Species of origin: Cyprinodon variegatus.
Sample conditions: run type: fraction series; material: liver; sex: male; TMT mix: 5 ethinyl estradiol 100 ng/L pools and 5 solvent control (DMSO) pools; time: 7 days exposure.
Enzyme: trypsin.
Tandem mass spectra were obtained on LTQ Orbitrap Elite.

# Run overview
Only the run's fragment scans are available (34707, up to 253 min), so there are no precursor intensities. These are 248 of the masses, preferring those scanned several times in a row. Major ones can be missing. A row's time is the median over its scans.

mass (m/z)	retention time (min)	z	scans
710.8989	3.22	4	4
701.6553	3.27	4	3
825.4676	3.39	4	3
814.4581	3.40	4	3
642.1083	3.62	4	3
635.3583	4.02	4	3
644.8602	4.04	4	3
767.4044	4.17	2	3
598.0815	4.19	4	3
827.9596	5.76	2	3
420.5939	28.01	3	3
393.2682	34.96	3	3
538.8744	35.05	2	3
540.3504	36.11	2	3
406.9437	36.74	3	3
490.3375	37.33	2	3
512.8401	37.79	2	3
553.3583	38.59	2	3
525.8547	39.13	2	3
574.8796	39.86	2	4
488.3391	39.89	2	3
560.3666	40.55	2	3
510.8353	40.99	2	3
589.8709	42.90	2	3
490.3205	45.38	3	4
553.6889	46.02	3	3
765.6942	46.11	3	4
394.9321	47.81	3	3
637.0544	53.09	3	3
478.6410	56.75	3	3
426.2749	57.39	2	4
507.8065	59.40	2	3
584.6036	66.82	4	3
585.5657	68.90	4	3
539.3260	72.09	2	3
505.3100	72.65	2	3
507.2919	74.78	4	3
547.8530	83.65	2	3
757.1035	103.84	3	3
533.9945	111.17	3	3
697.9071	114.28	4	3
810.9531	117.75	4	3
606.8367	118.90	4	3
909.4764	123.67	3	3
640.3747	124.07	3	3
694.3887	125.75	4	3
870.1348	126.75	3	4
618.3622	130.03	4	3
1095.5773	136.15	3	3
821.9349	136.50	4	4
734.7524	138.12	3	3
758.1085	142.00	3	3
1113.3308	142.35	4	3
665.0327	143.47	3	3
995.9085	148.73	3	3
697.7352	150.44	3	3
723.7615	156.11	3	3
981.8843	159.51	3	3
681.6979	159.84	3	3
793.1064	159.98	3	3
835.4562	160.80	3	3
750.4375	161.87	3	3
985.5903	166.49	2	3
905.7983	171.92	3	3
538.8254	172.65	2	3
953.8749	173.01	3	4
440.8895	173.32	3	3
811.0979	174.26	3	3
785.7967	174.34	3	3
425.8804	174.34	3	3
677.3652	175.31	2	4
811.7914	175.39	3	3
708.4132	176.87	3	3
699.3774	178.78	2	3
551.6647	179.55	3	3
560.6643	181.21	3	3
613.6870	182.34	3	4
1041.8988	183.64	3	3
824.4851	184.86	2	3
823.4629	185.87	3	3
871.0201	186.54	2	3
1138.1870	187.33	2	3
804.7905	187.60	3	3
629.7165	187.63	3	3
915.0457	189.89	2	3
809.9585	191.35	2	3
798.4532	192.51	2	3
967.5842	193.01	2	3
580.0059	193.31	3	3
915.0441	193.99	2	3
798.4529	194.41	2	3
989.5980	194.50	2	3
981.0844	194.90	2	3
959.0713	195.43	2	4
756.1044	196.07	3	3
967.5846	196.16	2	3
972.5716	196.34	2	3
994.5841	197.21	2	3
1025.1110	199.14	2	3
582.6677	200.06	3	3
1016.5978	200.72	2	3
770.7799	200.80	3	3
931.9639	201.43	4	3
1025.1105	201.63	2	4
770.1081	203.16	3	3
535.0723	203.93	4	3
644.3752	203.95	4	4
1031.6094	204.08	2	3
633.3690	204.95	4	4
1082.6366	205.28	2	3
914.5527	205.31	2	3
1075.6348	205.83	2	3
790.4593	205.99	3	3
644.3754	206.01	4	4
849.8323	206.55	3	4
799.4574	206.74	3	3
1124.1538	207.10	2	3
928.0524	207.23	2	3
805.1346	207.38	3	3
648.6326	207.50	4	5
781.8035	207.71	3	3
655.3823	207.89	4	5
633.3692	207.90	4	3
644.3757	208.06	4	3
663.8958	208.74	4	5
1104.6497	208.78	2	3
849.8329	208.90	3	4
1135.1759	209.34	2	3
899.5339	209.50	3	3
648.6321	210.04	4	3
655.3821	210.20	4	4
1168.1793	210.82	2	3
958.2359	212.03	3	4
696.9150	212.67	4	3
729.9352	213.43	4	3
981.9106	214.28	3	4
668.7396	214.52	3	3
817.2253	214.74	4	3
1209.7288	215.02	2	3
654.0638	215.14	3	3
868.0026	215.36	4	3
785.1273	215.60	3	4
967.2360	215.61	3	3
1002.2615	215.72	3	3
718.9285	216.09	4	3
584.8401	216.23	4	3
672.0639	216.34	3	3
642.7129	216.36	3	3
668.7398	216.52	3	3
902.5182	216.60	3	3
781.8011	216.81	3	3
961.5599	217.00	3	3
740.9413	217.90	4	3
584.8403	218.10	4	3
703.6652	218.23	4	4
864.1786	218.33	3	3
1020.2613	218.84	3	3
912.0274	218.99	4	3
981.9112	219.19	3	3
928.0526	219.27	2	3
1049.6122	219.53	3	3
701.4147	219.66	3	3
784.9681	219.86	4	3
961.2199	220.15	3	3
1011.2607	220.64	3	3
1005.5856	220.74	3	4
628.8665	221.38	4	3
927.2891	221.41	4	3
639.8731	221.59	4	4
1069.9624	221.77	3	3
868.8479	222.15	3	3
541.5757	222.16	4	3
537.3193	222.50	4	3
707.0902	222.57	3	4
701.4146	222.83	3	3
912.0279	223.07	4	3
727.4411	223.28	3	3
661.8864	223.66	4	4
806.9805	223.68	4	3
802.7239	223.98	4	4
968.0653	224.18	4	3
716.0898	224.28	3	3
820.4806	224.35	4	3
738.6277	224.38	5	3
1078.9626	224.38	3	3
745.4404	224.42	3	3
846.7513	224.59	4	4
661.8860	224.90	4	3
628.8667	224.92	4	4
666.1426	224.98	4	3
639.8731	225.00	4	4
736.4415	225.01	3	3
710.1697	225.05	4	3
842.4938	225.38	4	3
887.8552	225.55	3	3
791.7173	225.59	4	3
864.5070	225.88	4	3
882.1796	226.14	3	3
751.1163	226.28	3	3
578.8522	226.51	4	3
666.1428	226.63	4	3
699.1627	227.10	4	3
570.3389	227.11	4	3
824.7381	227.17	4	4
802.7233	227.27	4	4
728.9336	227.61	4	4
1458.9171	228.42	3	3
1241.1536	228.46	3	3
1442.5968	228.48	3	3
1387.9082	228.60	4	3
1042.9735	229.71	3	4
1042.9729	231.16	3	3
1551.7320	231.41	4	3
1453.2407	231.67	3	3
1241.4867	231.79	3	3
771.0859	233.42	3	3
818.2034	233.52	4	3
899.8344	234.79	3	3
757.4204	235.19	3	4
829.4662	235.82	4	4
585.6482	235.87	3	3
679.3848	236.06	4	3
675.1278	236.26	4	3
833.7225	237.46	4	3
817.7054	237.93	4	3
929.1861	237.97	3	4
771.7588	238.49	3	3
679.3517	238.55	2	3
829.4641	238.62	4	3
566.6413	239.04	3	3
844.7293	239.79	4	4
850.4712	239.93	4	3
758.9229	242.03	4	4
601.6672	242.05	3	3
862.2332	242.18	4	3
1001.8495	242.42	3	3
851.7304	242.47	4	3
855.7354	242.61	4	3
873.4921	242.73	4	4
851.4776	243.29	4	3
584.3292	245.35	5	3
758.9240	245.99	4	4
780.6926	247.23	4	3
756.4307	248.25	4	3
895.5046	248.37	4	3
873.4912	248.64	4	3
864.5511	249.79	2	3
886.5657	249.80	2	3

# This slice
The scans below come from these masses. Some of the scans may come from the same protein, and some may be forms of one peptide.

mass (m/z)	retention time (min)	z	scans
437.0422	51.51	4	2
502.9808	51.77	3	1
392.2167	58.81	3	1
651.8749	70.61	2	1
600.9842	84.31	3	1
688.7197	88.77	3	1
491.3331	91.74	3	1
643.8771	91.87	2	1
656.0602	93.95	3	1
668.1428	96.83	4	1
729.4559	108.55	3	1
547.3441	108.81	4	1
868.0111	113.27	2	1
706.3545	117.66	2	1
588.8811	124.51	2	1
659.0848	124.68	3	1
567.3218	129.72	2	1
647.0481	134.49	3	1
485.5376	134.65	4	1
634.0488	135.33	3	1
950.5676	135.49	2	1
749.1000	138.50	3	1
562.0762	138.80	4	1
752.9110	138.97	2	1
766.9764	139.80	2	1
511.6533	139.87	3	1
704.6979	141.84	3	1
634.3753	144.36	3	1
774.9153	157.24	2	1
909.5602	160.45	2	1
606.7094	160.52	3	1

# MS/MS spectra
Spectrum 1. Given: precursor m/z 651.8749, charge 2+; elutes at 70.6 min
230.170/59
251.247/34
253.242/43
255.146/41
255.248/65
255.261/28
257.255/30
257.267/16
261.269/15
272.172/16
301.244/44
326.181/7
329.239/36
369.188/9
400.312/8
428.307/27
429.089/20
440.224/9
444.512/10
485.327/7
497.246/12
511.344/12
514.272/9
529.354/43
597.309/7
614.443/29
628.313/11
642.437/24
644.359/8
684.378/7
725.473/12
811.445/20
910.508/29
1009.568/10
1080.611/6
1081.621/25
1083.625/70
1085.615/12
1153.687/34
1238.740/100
Call: [TMT6plex]-VVTIM[Oxidation]QNPR
Match confidence: 99%
Lower-ranked matches: none close
Peak identities:
230.170/59 cleaved tag
251.247/34 none
253.242/43 none
255.146/41 y2-NH3
255.248/65 none
255.261/28 none
257.255/30 none
257.267/16 none
261.269/15 none
272.172/16 y2
301.244/44 a1
326.181/7 none
329.239/36 b1
369.188/9 y3-NH3
400.312/8 a2
428.307/27 b2
429.089/20 none
440.224/9 none
444.512/10 none
485.327/7 none
497.246/12 y4-NH3
511.344/12 b3-H2O
514.272/9 y4
529.354/43 b3
597.309/7 y5-CH4SO
614.443/29 a4
628.313/11 none
642.437/24 b4
644.359/8 none
684.378/7 none
725.473/12 b5-CH4SO
811.445/20 y7-CH4SO
910.508/29 y8-CH4SO
1009.568/10 none
1080.611/6 none
1081.621/25 none
1083.625/70 none
1085.615/12 none
1153.687/34 none
1238.740/100 none

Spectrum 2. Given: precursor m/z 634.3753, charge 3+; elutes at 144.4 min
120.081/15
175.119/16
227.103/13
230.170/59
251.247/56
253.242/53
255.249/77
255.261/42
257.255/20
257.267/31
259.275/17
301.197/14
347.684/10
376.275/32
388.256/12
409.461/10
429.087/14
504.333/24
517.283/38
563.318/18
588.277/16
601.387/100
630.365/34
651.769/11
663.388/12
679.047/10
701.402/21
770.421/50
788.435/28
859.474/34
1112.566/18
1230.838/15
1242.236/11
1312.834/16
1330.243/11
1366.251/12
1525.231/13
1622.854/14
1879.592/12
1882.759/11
Call: [TMT6plex]-AN[Deamidated]TIASALSQIPQK[TMT6plex]
Match confidence: 95%
Lower-ranked matches: none close
Peak identities:
120.081/15 none
175.119/16 none
227.103/13 none
230.170/59 cleaved tag
251.247/56 none
253.242/53 none
255.249/77 none
255.261/42 none
257.255/20 none
257.267/31 none
259.275/17 none
301.197/14 y3²⁺
347.684/10 none
376.275/32 y1
388.256/12 none
409.461/10 none
429.087/14 none
504.333/24 y2
517.283/38 b3
563.318/18 none
588.277/16 none
601.387/100 y3
630.365/34 b4
651.769/11 none
663.388/12 none
679.047/10 none
701.402/21 b5
770.421/50 b6-H2O
788.435/28 b6
859.474/34 b7
1112.566/18 none
1230.838/15 none
1242.236/11 none
1312.834/16 none
1330.243/11 none
1366.251/12 none
1525.231/13 none
1622.854/14 none
1879.592/12 none
1882.759/11 none

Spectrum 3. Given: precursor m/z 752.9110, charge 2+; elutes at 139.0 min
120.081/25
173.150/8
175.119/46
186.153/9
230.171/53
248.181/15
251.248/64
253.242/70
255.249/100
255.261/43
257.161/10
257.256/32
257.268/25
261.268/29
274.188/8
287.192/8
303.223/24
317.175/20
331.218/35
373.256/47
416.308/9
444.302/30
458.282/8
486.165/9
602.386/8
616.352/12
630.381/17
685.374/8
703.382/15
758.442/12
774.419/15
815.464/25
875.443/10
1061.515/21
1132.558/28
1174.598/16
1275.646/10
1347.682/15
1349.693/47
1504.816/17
Call: [TMT6plex]-TLWQGMADVVR
Match confidence: 99%
Lower-ranked matches: none close
Peak identities:
120.081/25 none
173.150/8 none
175.119/46 y1
186.153/9 none
230.171/53 cleaved tag
248.181/15 none
251.248/64 none
253.242/70 none
255.249/100 none
255.261/43 none
257.161/10 y2-NH3
257.256/32 none
257.268/25 none
261.268/29 none
274.188/8 y2
287.192/8 none
303.223/24 a1
317.175/20 none
331.218/35 b1
373.256/47 y3
416.308/9 a2
444.302/30 b2
458.282/8 none
486.165/9 none
602.386/8 a3
616.352/12 none
630.381/17 b3
685.374/8 none
703.382/15 none
758.442/12 b4
774.419/15 none
815.464/25 b5
875.443/10 y8
1061.515/21 y9
1132.558/28 b8
1174.598/16 y10
1275.646/10 none
1347.682/15 none
1349.693/47 none
1504.816/17 prec

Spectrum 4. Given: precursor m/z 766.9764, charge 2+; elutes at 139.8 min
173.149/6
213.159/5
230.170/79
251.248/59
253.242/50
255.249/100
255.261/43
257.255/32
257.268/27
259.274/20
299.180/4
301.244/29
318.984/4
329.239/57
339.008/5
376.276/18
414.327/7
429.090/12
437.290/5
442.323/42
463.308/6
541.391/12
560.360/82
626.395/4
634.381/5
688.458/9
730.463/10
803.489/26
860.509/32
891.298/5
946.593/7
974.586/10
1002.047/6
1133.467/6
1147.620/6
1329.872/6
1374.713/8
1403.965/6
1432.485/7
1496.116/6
Call: [TMT6plex]-VIVFDGIPSK[TMT6plex]
Match confidence: 99%
Lower-ranked matches: none close
Peak identities:
173.149/6 none
213.159/5 none
230.170/79 cleaved tag
251.248/59 none
253.242/50 none
255.249/100 none
255.261/43 none
257.255/32 none
257.268/27 none
259.274/20 none
299.180/4 none
301.244/29 a1
318.984/4 none
329.239/57 b1
339.008/5 none
376.276/18 y1
414.327/7 a2
429.090/12 none
437.290/5 none
442.323/42 b2
463.308/6 y2
541.391/12 b3
560.360/82 y3
626.395/4 none
634.381/5 none
688.458/9 b4
730.463/10 y5
803.489/26 b5
860.509/32 b6
891.298/5 none
946.593/7 none
974.586/10 none
1002.047/6 none
1133.467/6 none
1147.620/6 none
1329.872/6 none
1374.713/8 none
1403.965/6 none
1432.485/7 none
1496.116/6 none

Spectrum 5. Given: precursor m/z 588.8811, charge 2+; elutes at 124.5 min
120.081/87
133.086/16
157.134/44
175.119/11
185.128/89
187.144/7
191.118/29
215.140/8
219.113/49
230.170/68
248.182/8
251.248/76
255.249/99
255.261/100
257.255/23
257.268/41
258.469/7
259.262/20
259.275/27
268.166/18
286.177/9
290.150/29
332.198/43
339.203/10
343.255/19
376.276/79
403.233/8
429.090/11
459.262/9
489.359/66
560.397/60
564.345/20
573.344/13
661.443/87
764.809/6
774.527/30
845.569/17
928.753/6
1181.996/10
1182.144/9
Call: IAFAITAIK[TMT6plex]
Match confidence: 99%
Lower-ranked matches: none close
Peak identities:
120.081/87 imm F
133.086/16 none
157.134/44 a2
175.119/11 none
185.128/89 b2
187.144/7 int(IT-CO)
191.118/29 int(AF-CO)
215.140/8 int(IT)
219.113/49 int(AF)
230.170/68 cleaved tag
248.182/8 none
251.248/76 none
255.249/99 none
255.261/100 none
257.255/23 none
257.268/41 none
258.469/7 none
259.262/20 none
259.275/27 none
268.166/18 int(AIT-H2O)
286.177/9 int(AIT)
290.150/29 int(AFA)
332.198/43 b3
339.203/10 none
343.255/19 none
376.276/79 y1
403.233/8 b4
429.090/11 none
459.262/9 none
489.359/66 y2
560.397/60 y3
564.345/20 none
573.344/13 none
661.443/87 y4
764.809/6 none
774.527/30 y5
845.569/17 y6
928.753/6 none
1181.996/10 none
1182.144/9 none

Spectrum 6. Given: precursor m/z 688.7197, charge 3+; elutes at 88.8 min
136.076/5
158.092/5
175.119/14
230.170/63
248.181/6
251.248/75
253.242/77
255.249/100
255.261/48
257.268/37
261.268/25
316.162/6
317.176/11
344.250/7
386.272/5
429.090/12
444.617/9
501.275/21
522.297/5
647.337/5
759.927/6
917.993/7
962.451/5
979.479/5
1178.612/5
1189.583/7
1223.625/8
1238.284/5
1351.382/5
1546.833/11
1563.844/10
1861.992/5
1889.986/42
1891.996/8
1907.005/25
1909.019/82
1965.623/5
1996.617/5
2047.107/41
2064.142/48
Call: unassigned

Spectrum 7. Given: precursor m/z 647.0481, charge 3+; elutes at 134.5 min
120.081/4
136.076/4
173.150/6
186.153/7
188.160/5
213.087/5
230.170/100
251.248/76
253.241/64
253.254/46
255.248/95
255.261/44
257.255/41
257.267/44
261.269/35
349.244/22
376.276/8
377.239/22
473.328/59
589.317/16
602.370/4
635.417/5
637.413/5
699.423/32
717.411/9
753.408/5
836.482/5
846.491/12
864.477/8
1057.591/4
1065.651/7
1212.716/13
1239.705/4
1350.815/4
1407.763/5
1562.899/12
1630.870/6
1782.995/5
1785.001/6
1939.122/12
Call: [TMT6plex]-FPDFK[TMT6plex]FPEPK[TMT6plex]
Match confidence: 99%
Lower-ranked matches: none close
Peak identities:
120.081/4 imm F
136.076/4 none
173.150/6 none
186.153/7 none
188.160/5 none
213.087/5 none
230.170/100 cleaved tag
251.248/76 none
253.241/64 none
253.254/46 none
255.248/95 none
255.261/44 none
257.255/41 none
257.267/44 none
261.269/35 none
349.244/22 a1
376.276/8 y1
377.239/22 b1
473.328/59 y2
589.317/16 b3
602.370/4 y3
635.417/5 none
637.413/5 none
699.423/32 y4
717.411/9 int(PDFK[TMT6plex])
753.408/5 none
836.482/5 none
846.491/12 y5
864.477/8 int(PDFK[TMT6plex]F)
1057.591/4 none
1065.651/7 none
1212.716/13 none
1239.705/4 none
1350.815/4 y7
1407.763/5 none
1562.899/12 y9
1630.870/6 none
1782.995/5 none
1785.001/6 none
1939.122/12 prec

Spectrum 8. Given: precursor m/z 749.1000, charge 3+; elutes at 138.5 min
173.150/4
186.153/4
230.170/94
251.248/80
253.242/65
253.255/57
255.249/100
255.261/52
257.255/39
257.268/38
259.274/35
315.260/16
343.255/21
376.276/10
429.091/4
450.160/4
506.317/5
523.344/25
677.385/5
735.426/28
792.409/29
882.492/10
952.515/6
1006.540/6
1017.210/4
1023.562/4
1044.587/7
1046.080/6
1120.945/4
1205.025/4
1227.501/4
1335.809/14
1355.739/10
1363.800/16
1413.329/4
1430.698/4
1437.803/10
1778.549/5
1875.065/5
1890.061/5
Call: [TMT6plex]-LYGGGDLTK[TMT6plex]FPDFK[TMT6plex]
Match confidence: 99%
Lower-ranked matches: none close
Peak identities:
173.150/4 none
186.153/4 none
230.170/94 cleaved tag
251.248/80 none
253.242/65 none
253.255/57 none
255.249/100 none
255.261/52 none
257.255/39 none
257.268/38 none
259.274/35 none
315.260/16 a1
343.255/21 b1
376.276/10 y1
429.091/4 none
450.160/4 none
506.317/5 b2
523.344/25 y2
677.385/5 b5
735.426/28 y4
792.409/29 b6
882.492/10 y5
952.515/6 none
1006.540/6 b8
1017.210/4 none
1023.562/4 none
1044.587/7 none
1046.080/6 none
1120.945/4 none
1205.025/4 none
1227.501/4 none
1335.809/14 a9
1355.739/10 none
1363.800/16 b9
1413.329/4 none
1430.698/4 none
1437.803/10 none
1778.549/5 none
1875.065/5 none
1890.061/5 none

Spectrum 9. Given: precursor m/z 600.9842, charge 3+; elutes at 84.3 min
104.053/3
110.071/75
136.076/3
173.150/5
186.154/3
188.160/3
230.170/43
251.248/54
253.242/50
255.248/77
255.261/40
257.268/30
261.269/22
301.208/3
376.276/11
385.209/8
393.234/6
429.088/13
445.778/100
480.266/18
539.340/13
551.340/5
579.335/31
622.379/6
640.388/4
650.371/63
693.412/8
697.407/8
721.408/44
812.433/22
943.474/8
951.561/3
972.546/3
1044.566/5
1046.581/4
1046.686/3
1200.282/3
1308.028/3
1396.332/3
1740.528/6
Call: [TMT6plex]-YSVAAHMDGTYK[TMT6plex]
Match confidence: 99%
Lower-ranked matches: none close
Peak identities:
104.053/3 imm M
110.071/75 imm H
136.076/3 imm Y
173.150/5 none
186.154/3 none
188.160/3 none
230.170/43 cleaved tag
251.248/54 none
253.242/50 none
255.248/77 none
255.261/40 none
257.268/30 none
261.269/22 none
301.208/3 none
376.276/11 y1
385.209/8 none
393.234/6 b1
429.088/13 none
445.778/100 none
480.266/18 b2
539.340/13 y2
551.340/5 a3
579.335/31 b3
622.379/6 y3-H2O
640.388/4 y3
650.371/63 b4
693.412/8 a5
697.407/8 y4
721.408/44 b5
812.433/22 y5
943.474/8 y6
951.561/3 none
972.546/3 none
1044.566/5 none
1046.581/4 none
1046.686/3 none
1200.282/3 none
1308.028/3 none
1396.332/3 none
1740.528/6 none

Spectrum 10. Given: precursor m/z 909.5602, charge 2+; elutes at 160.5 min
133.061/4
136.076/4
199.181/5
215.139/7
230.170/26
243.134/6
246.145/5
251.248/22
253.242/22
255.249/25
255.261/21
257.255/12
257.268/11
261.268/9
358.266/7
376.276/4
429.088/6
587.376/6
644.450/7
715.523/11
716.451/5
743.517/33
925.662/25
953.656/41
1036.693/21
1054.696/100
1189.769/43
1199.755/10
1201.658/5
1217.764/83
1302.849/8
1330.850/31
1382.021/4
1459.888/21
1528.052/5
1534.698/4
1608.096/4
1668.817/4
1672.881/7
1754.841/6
Call: [TMT6plex]-GK[TMT6plex]VPITYLELLN
Match confidence: 99%
Lower-ranked matches: none close
Peak identities:
133.061/4 y1
136.076/4 imm Y
199.181/5 none
215.139/7 int(IT)
230.170/26 cleaved tag
243.134/6 int(LE)
246.145/5 y2
251.248/22 none
253.242/22 none
255.249/25 none
255.261/21 none
257.255/12 none
257.268/11 none
261.268/9 none
358.266/7 none
376.276/4 none
429.088/6 none
587.376/6 none
644.450/7 b2
715.523/11 a3
716.451/5 none
743.517/33 b3
925.662/25 a5
953.656/41 b5
1036.693/21 b6-H2O
1054.696/100 b6
1189.769/43 a7
1199.755/10 b7-H2O
1201.658/5 none
1217.764/83 b7
1302.849/8 a8
1330.850/31 b8
1382.021/4 none
1459.888/21 b9
1528.052/5 none
1534.698/4 none
1608.096/4 none
1668.817/4 none
1672.881/7 none
1754.841/6 none

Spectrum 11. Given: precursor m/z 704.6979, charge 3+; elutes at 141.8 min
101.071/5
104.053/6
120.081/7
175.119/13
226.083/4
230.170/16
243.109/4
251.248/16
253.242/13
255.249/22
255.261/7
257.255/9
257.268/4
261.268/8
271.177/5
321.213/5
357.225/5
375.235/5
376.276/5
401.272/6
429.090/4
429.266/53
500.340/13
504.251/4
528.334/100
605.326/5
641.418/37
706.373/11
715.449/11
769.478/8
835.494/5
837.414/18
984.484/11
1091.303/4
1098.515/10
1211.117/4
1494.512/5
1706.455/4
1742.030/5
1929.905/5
Call: [TMT6plex]-GAAVIQNMNFMTTESLR
Match confidence: 99%
Lower-ranked matches: none close
Peak identities:
101.071/5 imm Q
104.053/6 imm M
120.081/7 imm F
175.119/13 y1
226.083/4 none
230.170/16 cleaved tag
243.109/4 int(QN)
251.248/16 none
253.242/13 none
255.249/22 none
255.261/7 none
257.255/9 none
257.268/4 none
261.268/8 none
271.177/5 y2-NH3
321.213/5 none
357.225/5 y3-H2O
375.235/5 y3
376.276/5 none
401.272/6 a3
429.090/4 none
429.266/53 b3
500.340/13 a4
504.251/4 none
528.334/100 b4
605.326/5 y5
641.418/37 b5
706.373/11 y6
715.449/11 none
769.478/8 b6
835.494/5 none
837.414/18 y7
984.484/11 y8
1091.303/4 none
1098.515/10 y9
1211.117/4 none
1494.512/5 none
1706.455/4 none
1742.030/5 none
1929.905/5 none

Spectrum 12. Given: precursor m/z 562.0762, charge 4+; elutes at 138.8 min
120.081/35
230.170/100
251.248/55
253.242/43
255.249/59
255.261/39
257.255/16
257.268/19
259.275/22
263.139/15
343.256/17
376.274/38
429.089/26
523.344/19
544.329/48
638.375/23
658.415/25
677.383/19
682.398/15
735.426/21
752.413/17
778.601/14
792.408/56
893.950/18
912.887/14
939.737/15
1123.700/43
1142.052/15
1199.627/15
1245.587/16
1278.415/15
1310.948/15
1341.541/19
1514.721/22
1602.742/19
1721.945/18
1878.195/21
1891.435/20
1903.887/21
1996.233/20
The same neutral mass as scan 8, at another charge and at about the same time. The peaks in common include that scan's b1, b5, b6, y1, y2 and y4.
Call: [TMT6plex]-LYGGGDLTK[TMT6plex]FPDFK[TMT6plex]
Match confidence: 99%
Lower-ranked matches: none close
Peak identities:
120.081/35 imm F
230.170/100 cleaved tag
251.248/55 none
253.242/43 none
255.249/59 none
255.261/39 none
257.255/16 none
257.268/19 none
259.275/22 none
263.139/15 none
343.256/17 b1
376.274/38 y1
429.089/26 none
523.344/19 y2
544.329/48 none
638.375/23 y3
658.415/25 none
677.383/19 b5
682.398/15 b9²⁺
735.426/21 y4
752.413/17 none
778.601/14 none
792.408/56 b6
893.950/18 none
912.887/14 none
939.737/15 none
1123.700/43 none
1142.052/15 none
1199.627/15 none
1245.587/16 none
1278.415/15 none
1310.948/15 none
1341.541/19 none
1514.721/22 none
1602.742/19 none
1721.945/18 y12-H2O
1878.195/21 none
1891.435/20 none
1903.887/21 none
1996.233/20 none

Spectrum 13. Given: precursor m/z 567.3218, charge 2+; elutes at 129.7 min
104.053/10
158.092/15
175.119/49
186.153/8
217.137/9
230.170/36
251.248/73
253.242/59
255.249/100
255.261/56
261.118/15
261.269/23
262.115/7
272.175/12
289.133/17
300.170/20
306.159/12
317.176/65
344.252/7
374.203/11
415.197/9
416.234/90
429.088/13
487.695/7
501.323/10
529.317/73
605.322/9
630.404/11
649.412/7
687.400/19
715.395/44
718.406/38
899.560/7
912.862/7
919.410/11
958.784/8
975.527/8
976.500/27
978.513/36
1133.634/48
Call: [TMT6plex]-ADIWLMR
Match confidence: 50%
Lower-ranked matches: [TMT6plex]-ADLWLMR 50%
I/L variants: identical fragment masses.
Peak identities (first sequence):
104.053/10 imm M
158.092/15 y1-NH3
175.119/49 y1
186.153/8 none
217.137/9 none
230.170/36 cleaved tag
251.248/73 none
253.242/59 none
255.249/100 none
255.261/56 none
261.118/15 none
261.269/23 none
262.115/7 none
272.175/12 none
289.133/17 y2-NH3
300.170/20 none
306.159/12 y2
317.176/65 none
344.252/7 none
374.203/11 none
415.197/9 int(DIW)
416.234/90 b2
429.088/13 none
487.695/7 none
501.323/10 a3
529.317/73 b3
605.322/9 y4
630.404/11 none
649.412/7 none
687.400/19 a4
715.395/44 b4
718.406/38 y5
899.560/7 none
912.862/7 none
919.410/11 none
958.784/8 none
975.527/8 none
976.500/27 none
978.513/36 none
1133.634/48 prec

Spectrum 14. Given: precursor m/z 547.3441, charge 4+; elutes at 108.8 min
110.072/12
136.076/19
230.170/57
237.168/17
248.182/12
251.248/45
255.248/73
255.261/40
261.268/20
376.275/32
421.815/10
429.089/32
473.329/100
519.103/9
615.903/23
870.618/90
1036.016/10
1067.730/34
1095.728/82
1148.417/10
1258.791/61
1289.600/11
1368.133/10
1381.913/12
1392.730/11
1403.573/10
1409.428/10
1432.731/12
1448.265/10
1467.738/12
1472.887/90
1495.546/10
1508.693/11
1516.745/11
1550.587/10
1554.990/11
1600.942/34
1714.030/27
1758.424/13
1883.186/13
Call: [TMT6plex]-AIVK[TMT6plex]PQYVDQIPK[TMT6plex]
Match confidence: 99%
Lower-ranked matches: none close
Peak identities:
110.072/12 none
136.076/19 imm Y
230.170/57 cleaved tag
237.168/17 y2²⁺
248.182/12 none
251.248/45 none
255.248/73 none
255.261/40 none
261.268/20 none
376.275/32 y1
421.815/10 none
429.089/32 none
473.329/100 y2
519.103/9 none
615.903/23 none
870.618/90 b4
1036.016/10 none
1067.730/34 a6
1095.728/82 b6
1148.417/10 none
1258.791/61 b7
1289.600/11 none
1368.133/10 none
1381.913/12 none
1392.730/11 none
1403.573/10 none
1409.428/10 none
1432.731/12 none
1448.265/10 none
1467.738/12 none
1472.887/90 b9
1495.546/10 none
1508.693/11 none
1516.745/11 none
1550.587/10 none
1554.990/11 none
1600.942/34 b10
1714.030/27 b11
1758.424/13 none
1883.186/13 none

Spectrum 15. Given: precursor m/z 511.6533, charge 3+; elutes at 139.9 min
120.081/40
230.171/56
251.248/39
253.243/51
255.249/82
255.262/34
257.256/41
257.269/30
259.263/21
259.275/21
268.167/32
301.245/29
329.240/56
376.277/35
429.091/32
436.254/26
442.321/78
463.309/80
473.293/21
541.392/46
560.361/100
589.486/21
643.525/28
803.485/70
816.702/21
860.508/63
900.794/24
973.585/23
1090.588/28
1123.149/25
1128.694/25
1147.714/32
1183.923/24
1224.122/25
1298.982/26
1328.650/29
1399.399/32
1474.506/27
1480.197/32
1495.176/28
Same neutral mass as scan 4, at another charge and at about the same time. Shared peaks include scan 4's b1, b2, b3, b5, b6, y1, y2 and y3.
Call: [TMT6plex]-VIVFDGIPSK[TMT6plex]
Match confidence: 99%
Lower-ranked matches: none close
Peak identities:
120.081/40 imm F
230.171/56 cleaved tag
251.248/39 none
253.243/51 none
255.249/82 none
255.262/34 none
257.256/41 none
257.269/30 none
259.263/21 none
259.275/21 none
268.167/32 int(GIP)
301.245/29 a1
329.240/56 b1
376.277/35 y1
429.091/32 none
436.254/26 none
442.321/78 b2
463.309/80 y2
473.293/21 none
541.392/46 b3
560.361/100 y3
589.486/21 none
643.525/28 none
803.485/70 b5
816.702/21 none
860.508/63 b6
900.794/24 none
973.585/23 b7
1090.588/28 none
1123.149/25 none
1128.694/25 none
1147.714/32 none
1183.923/24 none
1224.122/25 none
1298.982/26 none
1328.650/29 none
1399.399/32 none
1474.506/27 none
1480.197/32 none
1495.176/28 none

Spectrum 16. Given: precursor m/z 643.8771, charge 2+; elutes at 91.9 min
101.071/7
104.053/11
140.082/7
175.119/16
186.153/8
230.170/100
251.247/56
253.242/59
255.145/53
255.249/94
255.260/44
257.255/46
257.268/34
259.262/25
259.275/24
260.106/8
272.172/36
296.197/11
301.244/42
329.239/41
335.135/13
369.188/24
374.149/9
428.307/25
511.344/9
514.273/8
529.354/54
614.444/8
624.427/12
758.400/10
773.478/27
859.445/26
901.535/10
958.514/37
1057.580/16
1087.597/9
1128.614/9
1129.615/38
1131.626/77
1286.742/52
Compared with scan 1, the neutral mass is about 16.00 Da lighter. Recurring here: that scan's b1, b2, b3, y2 and y4.
Call: [TMT6plex]-VVTIMQNPR
Match confidence: 99%
Lower-ranked matches: none close
Peak identities:
101.071/7 imm Q
104.053/11 imm M
140.082/7 none
175.119/16 y1
186.153/8 none
230.170/100 cleaved tag
251.247/56 none
253.242/59 none
255.145/53 y2-NH3
255.249/94 none
255.260/44 none
257.255/46 none
257.268/34 none
259.262/25 none
259.275/24 none
260.106/8 none
272.172/36 y2
296.197/11 none
301.244/42 a1
329.239/41 b1
335.135/13 none
369.188/24 y3-NH3
374.149/9 int(MQN)
428.307/25 b2
511.344/9 b3-H2O
514.273/8 y4
529.354/54 b3
614.444/8 none
624.427/12 b4-H2O
758.400/10 y6
773.478/27 b5
859.445/26 y7
901.535/10 b6
958.514/37 y8
1057.580/16 none
1087.597/9 none
1128.614/9 none
1129.615/38 none
1131.626/77 none
1286.742/52 prec

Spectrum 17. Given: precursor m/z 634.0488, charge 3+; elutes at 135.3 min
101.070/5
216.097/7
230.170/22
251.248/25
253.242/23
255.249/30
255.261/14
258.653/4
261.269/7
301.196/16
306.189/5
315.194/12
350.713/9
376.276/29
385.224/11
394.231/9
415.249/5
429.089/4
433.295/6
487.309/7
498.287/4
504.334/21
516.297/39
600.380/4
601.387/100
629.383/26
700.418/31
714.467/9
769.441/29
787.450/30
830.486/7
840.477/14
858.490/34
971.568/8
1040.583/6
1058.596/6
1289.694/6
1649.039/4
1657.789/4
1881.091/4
Compared with scan 2, this peptide measures about 0.98 Da lighter. Shared peaks include that scan's y1, y2, y3 and y3²⁺. Shifted by that mass: that scan's b3 to 516.297, b4 to 629.383, b5 to 700.418, b6 to 787.450, b7 to 858.490.
Call: [TMT6plex]-ANTIASALSQIPQK[TMT6plex]
Match confidence: 99%
Lower-ranked matches: none close
Peak identities:
101.070/5 imm Q
216.097/7 int(NT)
230.170/22 cleaved tag
251.248/25 none
253.242/23 none
255.249/30 none
255.261/14 none
258.653/4 none
261.269/7 none
301.196/16 y3²⁺
306.189/5 none
315.194/12 none
350.713/9 none
376.276/29 y1
385.224/11 none
394.231/9 none
415.249/5 b2
429.089/4 none
433.295/6 none
487.309/7 y2-NH3
498.287/4 b3-H2O
504.334/21 y2
516.297/39 b3
600.380/4 none
601.387/100 y3
629.383/26 b4
700.418/31 b5
714.467/9 y4
769.441/29 b6-H2O
787.450/30 b6
830.486/7 a7
840.477/14 b7-H2O
858.490/34 b7
971.568/8 b8
1040.583/6 b9-H2O
1058.596/6 b9
1289.694/6 none
1649.039/4 none
1657.789/4 none
1881.091/4 none

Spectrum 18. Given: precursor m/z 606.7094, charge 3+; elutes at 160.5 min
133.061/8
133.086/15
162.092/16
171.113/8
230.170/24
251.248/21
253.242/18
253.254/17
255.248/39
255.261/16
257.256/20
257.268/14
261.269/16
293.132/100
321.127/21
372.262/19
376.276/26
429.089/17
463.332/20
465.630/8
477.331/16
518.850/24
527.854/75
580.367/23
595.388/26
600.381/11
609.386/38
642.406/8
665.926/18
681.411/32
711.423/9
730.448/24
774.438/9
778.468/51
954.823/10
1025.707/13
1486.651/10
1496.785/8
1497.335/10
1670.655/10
Call: [TMT6plex]-GK[TMT6plex]VPITYLELLN
Match confidence: 99%
Lower-ranked matches: none close
Peak identities:
133.061/8 y1
133.086/15 none
162.092/16 none
171.113/8 none
230.170/24 cleaved tag
251.248/21 none
253.242/18 none
253.254/17 none
255.248/39 none
255.261/16 none
257.256/20 none
257.268/14 none
261.269/16 none
293.132/100 none
321.127/21 none
372.262/19 b3²⁺
376.276/26 none
429.089/17 none
463.332/20 none
465.630/8 none
477.331/16 b5²⁺
518.850/24 b6-H2O²⁺
527.854/75 b6²⁺
580.367/23 none
595.388/26 none
600.381/11 b7-H2O²⁺
609.386/38 b7²⁺
642.406/8 none
665.926/18 b8²⁺
681.411/32 none
711.423/9 none
730.448/24 b9²⁺
774.438/9 none
778.468/51 none
954.823/10 none
1025.707/13 none
1486.651/10 none
1496.785/8 none
1497.335/10 none
1670.655/10 none

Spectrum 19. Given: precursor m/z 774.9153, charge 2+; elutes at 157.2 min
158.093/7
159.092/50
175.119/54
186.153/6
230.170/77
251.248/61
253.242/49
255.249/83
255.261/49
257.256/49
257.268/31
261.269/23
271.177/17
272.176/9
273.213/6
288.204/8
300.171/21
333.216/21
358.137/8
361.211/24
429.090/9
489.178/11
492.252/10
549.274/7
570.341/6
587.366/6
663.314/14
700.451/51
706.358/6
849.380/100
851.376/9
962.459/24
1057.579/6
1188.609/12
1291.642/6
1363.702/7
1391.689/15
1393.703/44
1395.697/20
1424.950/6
Call: [TMT6plex]-MMGNADIWLLR
Match confidence: 99%
Lower-ranked matches: none close
Peak identities:
158.093/7 y1-NH3
159.092/50 imm W
175.119/54 y1
186.153/6 none
230.170/77 cleaved tag
251.248/61 none
253.242/49 none
255.249/83 none
255.261/49 none
257.256/49 none
257.268/31 none
261.269/23 none
271.177/17 y2-NH3
272.176/9 int(IW-CO)
273.213/6 none
288.204/8 y2
300.171/21 int(IW)
333.216/21 a1
358.137/8 int(GNAD)
361.211/24 b1
429.090/9 none
489.178/11 none
492.252/10 b2
549.274/7 b3
570.341/6 y4-NH3
587.366/6 y4
663.314/14 b4
700.451/51 y5
706.358/6 none
849.380/100 b6
851.376/9 none
962.459/24 b7
1057.579/6 y9
1188.609/12 y10
1291.642/6 none
1363.702/7 none
1391.689/15 none
1393.703/44 none
1395.697/20 none
1424.950/6 none

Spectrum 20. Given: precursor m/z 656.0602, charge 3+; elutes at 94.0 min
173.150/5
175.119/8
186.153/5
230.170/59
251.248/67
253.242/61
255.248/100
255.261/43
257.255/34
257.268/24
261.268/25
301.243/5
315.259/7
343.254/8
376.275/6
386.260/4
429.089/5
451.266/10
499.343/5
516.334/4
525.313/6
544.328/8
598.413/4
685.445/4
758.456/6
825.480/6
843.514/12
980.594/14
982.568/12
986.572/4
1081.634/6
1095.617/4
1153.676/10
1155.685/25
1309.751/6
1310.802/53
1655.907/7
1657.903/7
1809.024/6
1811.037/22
Call: [TMT6plex]-INSITIDSC[Carbamidomethyl]K[TMT6plex]K[TMT6plex]
Match confidence: 90%
Lower-ranked matches: none close
Peak identities:
173.150/5 none
175.119/8 none
186.153/5 none
230.170/59 cleaved tag
251.248/67 none
253.242/61 none
255.248/100 none
255.261/43 none
257.255/34 none
257.268/24 none
261.268/25 none
301.243/5 none
315.259/7 a1
343.254/8 b1
376.275/6 y1
386.260/4 none
429.089/5 none
451.266/10 none
499.343/5 none
516.334/4 a3
525.313/6 none
544.328/8 b3
598.413/4 none
685.445/4 none
758.456/6 b5
825.480/6 none
843.514/12 none
980.594/14 y4
982.568/12 none
986.572/4 b7
1081.634/6 none
1095.617/4 y5
1153.676/10 none
1155.685/25 none
1309.751/6 y7
1310.802/53 none
1655.907/7 none
1657.903/7 none
1809.024/6 none
1811.037/22 none
Likely also present: [TMT6plex]-VGLVSTGPPVR [z=2] - y1 175.119, b2 386.260, b3 499.343, y5 525.313, b4 598.413, b5 685.445, b7 843.514, y10 982.568

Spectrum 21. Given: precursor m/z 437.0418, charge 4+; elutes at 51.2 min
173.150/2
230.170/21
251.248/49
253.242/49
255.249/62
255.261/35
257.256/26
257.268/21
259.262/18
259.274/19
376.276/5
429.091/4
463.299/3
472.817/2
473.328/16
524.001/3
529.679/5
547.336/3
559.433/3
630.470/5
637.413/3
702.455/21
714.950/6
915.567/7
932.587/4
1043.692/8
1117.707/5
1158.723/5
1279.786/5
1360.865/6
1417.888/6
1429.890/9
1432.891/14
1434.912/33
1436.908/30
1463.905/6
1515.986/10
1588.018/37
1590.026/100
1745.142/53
Call: [TMT6plex]-K[TMT6plex]DVNK[TMT6plex]PK[TMT6plex]
Match confidence: 90%
Lower-ranked matches: none close
Peak identities:
173.150/2 none
230.170/21 cleaved tag
251.248/49 none
253.242/49 none
255.249/62 none
255.261/35 none
257.256/26 none
257.268/21 none
259.262/18 none
259.274/19 none
376.276/5 y1
429.091/4 none
463.299/3 none
472.817/2 y4²⁺
473.328/16 y2
524.001/3 none
529.679/5 none
547.336/3 none
559.433/3 a1
630.470/5 none
637.413/3 none
702.455/21 b2
714.950/6 none
915.567/7 b4
932.587/4 none
1043.692/8 y5
1117.707/5 none
1158.723/5 y6
1279.786/5 none
1360.865/6 none
1417.888/6 none
1429.890/9 none
1432.891/14 none
1434.912/33 none
1436.908/30 none
1463.905/6 none
1515.986/10 none
1588.018/37 none
1590.026/100 none
1745.142/53 prec

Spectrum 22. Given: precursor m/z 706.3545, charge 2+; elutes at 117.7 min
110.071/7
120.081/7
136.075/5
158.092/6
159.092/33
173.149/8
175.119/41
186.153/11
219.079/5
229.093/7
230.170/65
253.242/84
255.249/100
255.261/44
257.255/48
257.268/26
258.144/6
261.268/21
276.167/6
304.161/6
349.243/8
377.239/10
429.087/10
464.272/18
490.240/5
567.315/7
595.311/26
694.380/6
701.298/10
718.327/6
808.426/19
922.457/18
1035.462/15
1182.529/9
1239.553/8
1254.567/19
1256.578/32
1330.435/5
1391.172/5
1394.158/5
Call: [TMT6plex]-FSMVNNWER
Match confidence: 99%
Lower-ranked matches: none close
Peak identities:
110.071/7 none
120.081/7 imm F
136.075/5 none
158.092/6 y1-NH3
159.092/33 imm W
173.149/8 none
175.119/41 y1
186.153/11 none
219.079/5 none
229.093/7 none
230.170/65 cleaved tag
253.242/84 none
255.249/100 none
255.261/44 none
257.255/48 none
257.268/26 none
258.144/6 none
261.268/21 none
276.167/6 none
304.161/6 y2
349.243/8 a1
377.239/10 b1
429.087/10 none
464.272/18 b2
490.240/5 y3
567.315/7 a3
595.311/26 b3
694.380/6 b4
701.298/10 y5-NH3
718.327/6 y5
808.426/19 b5
922.457/18 b6
1035.462/15 y8
1182.529/9 none
1239.553/8 none
1254.567/19 none
1256.578/32 none
1330.435/5 none
1391.172/5 none
1394.158/5 none

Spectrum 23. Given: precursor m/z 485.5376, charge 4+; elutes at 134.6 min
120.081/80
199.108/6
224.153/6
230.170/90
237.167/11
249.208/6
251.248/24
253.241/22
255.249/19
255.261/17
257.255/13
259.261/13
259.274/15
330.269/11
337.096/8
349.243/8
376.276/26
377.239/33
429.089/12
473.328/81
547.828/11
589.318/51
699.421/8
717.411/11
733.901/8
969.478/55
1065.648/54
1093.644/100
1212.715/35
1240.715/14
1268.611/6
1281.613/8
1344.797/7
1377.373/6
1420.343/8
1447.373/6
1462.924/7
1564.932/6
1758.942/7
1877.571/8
Same neutral mass as scan 7, at another charge and at about the same time. The peaks in common include that scan's b1, b3, y1, y2 and y4.
Call: [TMT6plex]-FPDFK[TMT6plex]FPEPK[TMT6plex]
Match confidence: 99%
Lower-ranked matches: none close
Peak identities:
120.081/80 imm F
199.108/6 none
224.153/6 none
230.170/90 cleaved tag
237.167/11 y2²⁺
249.208/6 none
251.248/24 none
253.241/22 none
255.249/19 none
255.261/17 none
257.255/13 none
259.261/13 none
259.274/15 none
330.269/11 none
337.096/8 none
349.243/8 a1
376.276/26 y1
377.239/33 b1
429.089/12 none
473.328/81 y2
547.828/11 none
589.318/51 b3
699.421/8 y4
717.411/11 int(PDFK[TMT6plex])
733.901/8 b8²⁺
969.478/55 none
1065.648/54 a5
1093.644/100 b5
1212.715/35 a6
1240.715/14 b6
1268.611/6 none
1281.613/8 none
1344.797/7 none
1377.373/6 none
1420.343/8 none
1447.373/6 none
1462.924/7 none
1564.932/6 none
1758.942/7 none
1877.571/8 none

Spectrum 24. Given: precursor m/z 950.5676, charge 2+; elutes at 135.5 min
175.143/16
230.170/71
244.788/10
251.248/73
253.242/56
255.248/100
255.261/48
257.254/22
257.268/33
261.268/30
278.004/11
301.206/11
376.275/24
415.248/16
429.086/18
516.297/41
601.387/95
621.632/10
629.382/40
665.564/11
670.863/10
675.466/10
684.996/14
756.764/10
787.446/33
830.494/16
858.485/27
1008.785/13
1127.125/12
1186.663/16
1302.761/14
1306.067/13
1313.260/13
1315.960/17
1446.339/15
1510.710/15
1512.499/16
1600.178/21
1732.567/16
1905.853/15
Same neutral mass as scan 17, in a different charge state and at about the same time. Shared peaks include scan 17's b2, b3, b4, b6, b7, y1 and y3.
Call: [TMT6plex]-ANTIASALSQIPQK[TMT6plex]
Match confidence: 99%
Lower-ranked matches: none close
Peak identities:
175.143/16 none
230.170/71 cleaved tag
244.788/10 none
251.248/73 none
253.242/56 none
255.248/100 none
255.261/48 none
257.254/22 none
257.268/33 none
261.268/30 none
278.004/11 none
301.206/11 b1
376.275/24 y1
415.248/16 b2
429.086/18 none
516.297/41 b3
601.387/95 y3
621.632/10 none
629.382/40 b4
665.564/11 none
670.863/10 none
675.466/10 none
684.996/14 none
756.764/10 none
787.446/33 b6
830.494/16 a7
858.485/27 b7
1008.785/13 none
1127.125/12 none
1186.663/16 b10
1302.761/14 none
1306.067/13 none
1313.260/13 none
1315.960/17 none
1446.339/15 none
1510.710/15 none
1512.499/16 none
1600.178/21 none
1732.567/16 none
1905.853/15 none

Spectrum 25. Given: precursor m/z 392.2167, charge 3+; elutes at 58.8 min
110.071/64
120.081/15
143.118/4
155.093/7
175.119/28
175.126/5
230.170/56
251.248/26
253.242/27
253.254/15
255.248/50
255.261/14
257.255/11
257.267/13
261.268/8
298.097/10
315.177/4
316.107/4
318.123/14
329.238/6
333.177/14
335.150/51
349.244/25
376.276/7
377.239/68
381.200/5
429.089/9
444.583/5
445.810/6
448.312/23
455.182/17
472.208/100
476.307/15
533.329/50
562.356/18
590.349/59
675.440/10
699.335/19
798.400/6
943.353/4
Call: [TMT6plex]-FVGGIHC[Carbamidomethyl]R
Match confidence: 99%
Lower-ranked matches: none close
Peak identities:
110.071/64 imm H
120.081/15 imm F
143.118/4 none
155.093/7 none
175.119/28 y1
175.126/5 none
230.170/56 cleaved tag
251.248/26 none
253.242/27 none
253.254/15 none
255.248/50 none
255.261/14 none
257.255/11 none
257.267/13 none
261.268/8 none
298.097/10 int(HC[Carbamidomethyl])
315.177/4 none
316.107/4 none
318.123/14 y2-NH3
329.238/6 none
333.177/14 none
335.150/51 y2
349.244/25 a1
376.276/7 none
377.239/68 b1
381.200/5 none
429.089/9 none
444.583/5 none
445.810/6 none
448.312/23 a2
455.182/17 y3-NH3
472.208/100 y3
476.307/15 b2
533.329/50 b3
562.356/18 a4
590.349/59 b4
675.440/10 none
699.335/19 y6
798.400/6 y7
943.353/4 none

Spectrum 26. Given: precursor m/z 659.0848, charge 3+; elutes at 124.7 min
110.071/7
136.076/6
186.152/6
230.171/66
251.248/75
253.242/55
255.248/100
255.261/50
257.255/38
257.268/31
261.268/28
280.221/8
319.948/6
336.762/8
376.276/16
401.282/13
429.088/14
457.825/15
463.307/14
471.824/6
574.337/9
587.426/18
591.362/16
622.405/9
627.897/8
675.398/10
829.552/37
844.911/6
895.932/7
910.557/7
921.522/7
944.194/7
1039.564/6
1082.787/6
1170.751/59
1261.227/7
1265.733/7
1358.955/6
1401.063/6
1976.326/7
Call: [TMT6plex]-K[TMT6plex]IELLDTLQSK[TMT6plex]
Match confidence: 95%
Lower-ranked matches: none close
Peak identities:
110.071/7 none
136.076/6 none
186.152/6 none
230.171/66 cleaved tag
251.248/75 none
253.242/55 none
255.248/100 none
255.261/50 none
257.255/38 none
257.268/31 none
261.268/28 none
280.221/8 none
319.948/6 none
336.762/8 none
376.276/16 y1
401.282/13 none
429.088/14 none
457.825/15 none
463.307/14 y2
471.824/6 b4²⁺
574.337/9 y3-NH3
587.426/18 b1
591.362/16 y3
622.405/9 none
627.897/8 b7-NH3²⁺
675.398/10 none
829.552/37 b3
844.911/6 none
895.932/7 none
910.557/7 none
921.522/7 none
944.194/7 none
1039.564/6 none
1082.787/6 none
1170.751/59 b6
1261.227/7 none
1265.733/7 none
1358.955/6 none
1401.063/6 none
1976.326/7 none

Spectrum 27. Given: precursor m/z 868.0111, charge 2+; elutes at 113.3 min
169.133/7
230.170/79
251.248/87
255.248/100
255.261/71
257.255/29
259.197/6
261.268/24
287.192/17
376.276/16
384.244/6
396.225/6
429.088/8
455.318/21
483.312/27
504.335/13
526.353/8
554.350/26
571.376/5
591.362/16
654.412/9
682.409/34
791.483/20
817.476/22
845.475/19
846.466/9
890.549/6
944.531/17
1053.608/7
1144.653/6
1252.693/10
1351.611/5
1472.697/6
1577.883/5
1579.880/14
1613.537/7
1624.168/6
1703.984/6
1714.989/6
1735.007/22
Call: [TMT6plex]-GPVAQYVSLSQK[TMT6plex]
Match confidence: 99%
Lower-ranked matches: none close
Peak identities:
169.133/7 none
230.170/79 cleaved tag
251.248/87 none
255.248/100 none
255.261/71 none
257.255/29 none
259.197/6 a1
261.268/24 none
287.192/17 b1
376.276/16 y1
384.244/6 b2
396.225/6 int(PVAQ)
429.088/8 none
455.318/21 a3
483.312/27 b3
504.335/13 y2
526.353/8 a4
554.350/26 b4
571.376/5 none
591.362/16 y3
654.412/9 a5
682.409/34 b5
791.483/20 y5
817.476/22 a6
845.475/19 b6
846.466/9 none
890.549/6 y6
944.531/17 b7
1053.608/7 y7
1144.653/6 b9
1252.693/10 none
1351.611/5 none
1472.697/6 none
1577.883/5 none
1579.880/14 none
1613.537/7 none
1624.168/6 none
1703.984/6 none
1714.989/6 none
1735.007/22 prec

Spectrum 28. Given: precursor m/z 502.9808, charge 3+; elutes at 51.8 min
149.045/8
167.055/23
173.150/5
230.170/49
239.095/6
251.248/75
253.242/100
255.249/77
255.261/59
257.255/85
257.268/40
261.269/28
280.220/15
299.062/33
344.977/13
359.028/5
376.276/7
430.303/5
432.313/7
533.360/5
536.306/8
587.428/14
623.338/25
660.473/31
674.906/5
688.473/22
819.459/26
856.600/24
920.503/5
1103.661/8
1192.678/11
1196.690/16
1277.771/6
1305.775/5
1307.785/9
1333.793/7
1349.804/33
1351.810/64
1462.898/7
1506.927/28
Call: [TMT6plex]-K[TMT6plex]TPVSC[Carbamidomethyl]K[TMT6plex]
Match confidence: 85%
Lower-ranked matches: none close
Peak identities:
149.045/8 none
167.055/23 none
173.150/5 none
230.170/49 cleaved tag
239.095/6 none
251.248/75 none
253.242/100 none
255.249/77 none
255.261/59 none
257.255/85 none
257.268/40 none
261.269/28 none
280.220/15 none
299.062/33 none
344.977/13 none
359.028/5 none
376.276/7 y1
430.303/5 none
432.313/7 none
533.360/5 none
536.306/8 y2
587.428/14 b1
623.338/25 y3
660.473/31 none
674.906/5 none
688.473/22 b2
819.459/26 y5
856.600/24 none
920.503/5 y6
1103.661/8 none
1192.678/11 none
1196.690/16 none
1277.771/6 none
1305.775/5 none
1307.785/9 none
1333.793/7 none
1349.804/33 none
1351.810/64 none
1462.898/7 none
1506.927/28 prec

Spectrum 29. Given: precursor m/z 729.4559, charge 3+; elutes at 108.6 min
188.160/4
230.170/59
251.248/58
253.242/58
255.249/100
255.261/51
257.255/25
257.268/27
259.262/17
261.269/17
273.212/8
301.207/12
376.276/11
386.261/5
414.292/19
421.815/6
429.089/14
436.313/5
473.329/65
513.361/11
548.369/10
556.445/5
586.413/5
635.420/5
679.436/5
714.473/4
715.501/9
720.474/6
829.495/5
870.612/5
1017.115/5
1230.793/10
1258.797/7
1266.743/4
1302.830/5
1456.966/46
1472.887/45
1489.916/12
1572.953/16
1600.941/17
The same neutral mass as scan 14, in a different charge state and at about the same time. Recurring here: scan 14's b4, b7, b9, b10, y1 and y2.
Call: [TMT6plex]-AIVK[TMT6plex]PQYVDQIPK[TMT6plex]
Match confidence: 99%
Lower-ranked matches: none close
Peak identities:
188.160/4 none
230.170/59 cleaved tag
251.248/58 none
253.242/58 none
255.249/100 none
255.261/51 none
257.255/25 none
257.268/27 none
259.262/17 none
261.269/17 none
273.212/8 a1
301.207/12 b1
376.276/11 y1
386.261/5 none
414.292/19 b2
421.815/6 none
429.089/14 none
436.313/5 none
473.329/65 y2
513.361/11 b3
548.369/10 b6²⁺
556.445/5 none
586.413/5 y3
635.420/5 none
679.436/5 b8²⁺
714.473/4 y4
715.501/9 none
720.474/6 none
829.495/5 y5
870.612/5 b4
1017.115/5 none
1230.793/10 a7
1258.797/7 b7
1266.743/4 none
1302.830/5 none
1456.966/46 none
1472.887/45 b9
1489.916/12 none
1572.953/16 a10
1600.941/17 b10

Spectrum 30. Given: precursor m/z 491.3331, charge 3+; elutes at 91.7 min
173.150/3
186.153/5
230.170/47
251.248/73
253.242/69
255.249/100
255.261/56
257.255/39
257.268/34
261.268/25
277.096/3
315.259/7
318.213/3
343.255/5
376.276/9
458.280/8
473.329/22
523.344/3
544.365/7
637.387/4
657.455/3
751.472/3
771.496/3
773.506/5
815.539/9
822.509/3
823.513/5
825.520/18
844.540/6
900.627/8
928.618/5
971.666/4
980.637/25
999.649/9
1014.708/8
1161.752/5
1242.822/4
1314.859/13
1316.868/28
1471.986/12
Call: [TMT6plex]-LDK[TMT6plex]LAPK[TMT6plex]
Match confidence: 90%
Lower-ranked matches: none close
Peak identities:
173.150/3 none
186.153/5 none
230.170/47 cleaved tag
251.248/73 none
253.242/69 none
255.249/100 none
255.261/56 none
257.255/39 none
257.268/34 none
261.268/25 none
277.096/3 none
315.259/7 a1
318.213/3 none
343.255/5 b1
376.276/9 y1
458.280/8 b2
473.329/22 y2
523.344/3 none
544.365/7 y3
637.387/4 none
657.455/3 y4
751.472/3 none
771.496/3 none
773.506/5 none
815.539/9 b3
822.509/3 none
823.513/5 none
825.520/18 none
844.540/6 none
900.627/8 a4
928.618/5 b4
971.666/4 none
980.637/25 none
999.649/9 none
1014.708/8 y5
1161.752/5 none
1242.822/4 none
1314.859/13 none
1316.868/28 none
1471.986/12 prec

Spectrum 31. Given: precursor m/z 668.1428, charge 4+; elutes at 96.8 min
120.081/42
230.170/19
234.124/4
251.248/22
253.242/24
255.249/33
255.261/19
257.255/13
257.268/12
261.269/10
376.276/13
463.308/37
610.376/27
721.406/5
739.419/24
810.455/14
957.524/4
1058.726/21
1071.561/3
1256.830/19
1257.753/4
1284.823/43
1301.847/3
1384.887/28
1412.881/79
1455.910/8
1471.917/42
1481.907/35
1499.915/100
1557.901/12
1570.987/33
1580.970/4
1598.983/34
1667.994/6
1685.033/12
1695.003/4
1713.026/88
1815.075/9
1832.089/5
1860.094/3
Call: [TMT6plex]-K[TMT6plex]K[TMT6plex]NPEQSVNFAEFSK[TMT6plex]
Match confidence: 99%
Lower-ranked matches: none close
Peak identities:
120.081/42 imm F
230.170/19 cleaved tag
234.124/4 none
251.248/22 none
253.242/24 none
255.249/33 none
255.261/19 none
257.255/13 none
257.268/12 none
261.269/10 none
376.276/13 y1
463.308/37 y2
610.376/27 y3
721.406/5 y4-H2O
739.419/24 y4
810.455/14 y5
957.524/4 y6
1058.726/21 b3
1071.561/3 y7
1256.830/19 a5
1257.753/4 none
1284.823/43 b5
1301.847/3 none
1384.887/28 a6
1412.881/79 b6
1455.910/8 none
1471.917/42 a7
1481.907/35 b7-H2O
1499.915/100 b7
1557.901/12 none
1570.987/33 a8
1580.970/4 b8-H2O
1598.983/34 b8
1667.994/6 none
1685.033/12 a9
1695.003/4 b9-H2O
1713.026/88 b9
1815.075/9 none
1832.089/5 a10
1860.094/3 b10

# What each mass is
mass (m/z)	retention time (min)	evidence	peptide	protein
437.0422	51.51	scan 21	[TMT6plex]-K[TMT6plex]DVNK[TMT6plex]PK[TMT6plex]	HMG box domain-containing protein (A0A3Q2EIJ4)
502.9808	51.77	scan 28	[TMT6plex]-K[TMT6plex]TPVSC[Carbamidomethyl]K[TMT6plex]	Hydroxyacyl-coenzyme A dehydrogenase, mitochondrial (A0A3Q2DM26)
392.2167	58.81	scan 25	[TMT6plex]-FVGGIHC[Carbamidomethyl]R	UDP-glucuronosyltransferase (A0A3Q2E862)
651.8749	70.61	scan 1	[TMT6plex]-VVTIM[Oxidation]QNPR	Small ribosomal subunit protein uS13 (A0A3Q2CSD2)
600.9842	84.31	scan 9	[TMT6plex]-YSVAAHMDGTYK[TMT6plex]	Transmembrane p24 trafficking protein 2 (A0A3Q2DWJ9)
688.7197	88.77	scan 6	unknown	-
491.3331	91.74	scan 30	[TMT6plex]-LDK[TMT6plex]LAPK[TMT6plex]	Hydroxyacyl-coenzyme A dehydrogenase, mitochondrial (A0A3Q2DM26)
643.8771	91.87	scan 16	[TMT6plex]-VVTIMQNPR	Small ribosomal subunit protein uS13 (A0A3Q2CSD2)
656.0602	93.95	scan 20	[TMT6plex]-INSITIDSC[Carbamidomethyl]K[TMT6plex]K[TMT6plex]	Adenylyl cyclase-associated protein (A0A3Q2D8C3)
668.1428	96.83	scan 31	[TMT6plex]-K[TMT6plex]K[TMT6plex]NPEQSVNFAEFSK[TMT6plex]	HMG box domain-containing protein (A0A3Q2EIJ4)
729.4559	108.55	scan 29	[TMT6plex]-AIVK[TMT6plex]PQYVDQIPK[TMT6plex]	ATP-binding cassette sub-family E member 1 (A0A3Q2D450)
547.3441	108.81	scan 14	[TMT6plex]-AIVK[TMT6plex]PQYVDQIPK[TMT6plex]	ATP-binding cassette sub-family E member 1 (A0A3Q2D450)
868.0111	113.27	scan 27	[TMT6plex]-GPVAQYVSLSQK[TMT6plex]	Adenylyl cyclase-associated protein (A0A3Q2D8C3)
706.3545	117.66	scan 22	[TMT6plex]-FSMVNNWER	UDP-glucuronosyltransferase (A0A3Q2E862)
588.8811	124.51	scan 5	IAFAITAIK[TMT6plex]	Small ribosomal subunit protein uS13 (A0A3Q2CSD2)
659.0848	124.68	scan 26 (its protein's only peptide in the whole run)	[TMT6plex]-K[TMT6plex]IELLDTLQSK[TMT6plex]	Mitofusin 2 (A0A3Q2GHM7) (rests on one peptide)
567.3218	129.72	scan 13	[TMT6plex]-ADIWLMR (I or L uncertain)	UDP-glucuronosyltransferase (A0A3Q2D3L8)
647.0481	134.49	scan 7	[TMT6plex]-FPDFK[TMT6plex]FPEPK[TMT6plex]	ATP synthase-coupling factor 6, mitochondrial (A0A3Q2EEA9)
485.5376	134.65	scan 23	[TMT6plex]-FPDFK[TMT6plex]FPEPK[TMT6plex]	ATP synthase-coupling factor 6, mitochondrial (A0A3Q2EEA9)
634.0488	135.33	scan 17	[TMT6plex]-ANTIASALSQIPQK[TMT6plex]	UDP-glucuronosyltransferase (A0A3Q2E862)
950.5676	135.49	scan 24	[TMT6plex]-ANTIASALSQIPQK[TMT6plex]	UDP-glucuronosyltransferase (A0A3Q2E862)
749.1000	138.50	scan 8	[TMT6plex]-LYGGGDLTK[TMT6plex]FPDFK[TMT6plex]	ATP synthase-coupling factor 6, mitochondrial (A0A3Q2EEA9)
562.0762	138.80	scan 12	[TMT6plex]-LYGGGDLTK[TMT6plex]FPDFK[TMT6plex]	ATP synthase-coupling factor 6, mitochondrial (A0A3Q2EEA9)
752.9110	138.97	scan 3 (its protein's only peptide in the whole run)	[TMT6plex]-TLWQGMADVVR	acyl-CoA (8-3)-desaturase (A0A3Q2CEL1) (rests on one peptide)
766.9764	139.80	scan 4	[TMT6plex]-VIVFDGIPSK[TMT6plex]	ATP-binding cassette sub-family E member 1 (A0A3Q2D450)
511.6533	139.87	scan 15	[TMT6plex]-VIVFDGIPSK[TMT6plex]	ATP-binding cassette sub-family E member 1 (A0A3Q2D450)
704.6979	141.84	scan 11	[TMT6plex]-GAAVIQNMNFMTTESLR	UDP-glucuronosyltransferase (A0A3Q2D3L8)
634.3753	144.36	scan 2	[TMT6plex]-AN[Deamidated]TIASALSQIPQK[TMT6plex]	UDP-glucuronosyltransferase (A0A3Q2E862)
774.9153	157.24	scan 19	[TMT6plex]-MMGNADIWLLR	UDP-glucuronosyltransferase (A0A3Q2E862)
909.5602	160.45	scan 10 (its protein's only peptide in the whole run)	[TMT6plex]-GK[TMT6plex]VPITYLELLN	Endophilin-B1 (A0A3Q2CW76) (rests on one peptide)
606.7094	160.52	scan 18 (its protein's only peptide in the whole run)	[TMT6plex]-GK[TMT6plex]VPITYLELLN	Endophilin-B1 (A0A3Q2CW76) (rests on one peptide)

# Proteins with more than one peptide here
- Scans 1, 5 and 16: 2 peptides of Small ribosomal subunit protein uS13 (A0A3Q2CSD2). These scans cover residues 26-34 and 67-75 of its 152 residues.
- Scans 2, 17, 19, 22, 24 and 25: 4 peptides of UDP-glucuronosyltransferase (A0A3Q2E862). These scans cover residues 137-145, 212-222, 239-246 and 284-297 of its 493 residues.
- Scans 4, 14, 15 and 29: 2 peptides of ATP-binding cassette sub-family E member 1 (A0A3Q2D450). These scans cover residues 166-178 and 532-541 of its 599 residues.
- Scans 7, 8, 12 and 23: 2 peptides of ATP synthase-coupling factor 6, mitochondrial (A0A3Q2EEA9). These scans cover residues 83-101 of its 107 residues.
- Scans 11 and 13: 2 peptides of UDP-glucuronosyltransferase (A0A3Q2D3L8). These scans cover residues 252-258 and 409-425 of its 529 residues.
- Scans 20 and 27: 2 peptides of Adenylyl cyclase-associated protein (A0A3Q2D8C3). These scans cover residues 50-61 and 368-378 of its 476 residues.
- Scans 21 and 31: 2 peptides of HMG box domain-containing protein (A0A3Q2EIJ4). These scans cover residues 4-10 and 29-43 of its 58 residues.
- Scans 28 and 30: 2 peptides of Hydroxyacyl-coenzyme A dehydrogenase, mitochondrial (A0A3Q2DM26). These scans cover residues 129-135 and 201-207 of its 309 residues.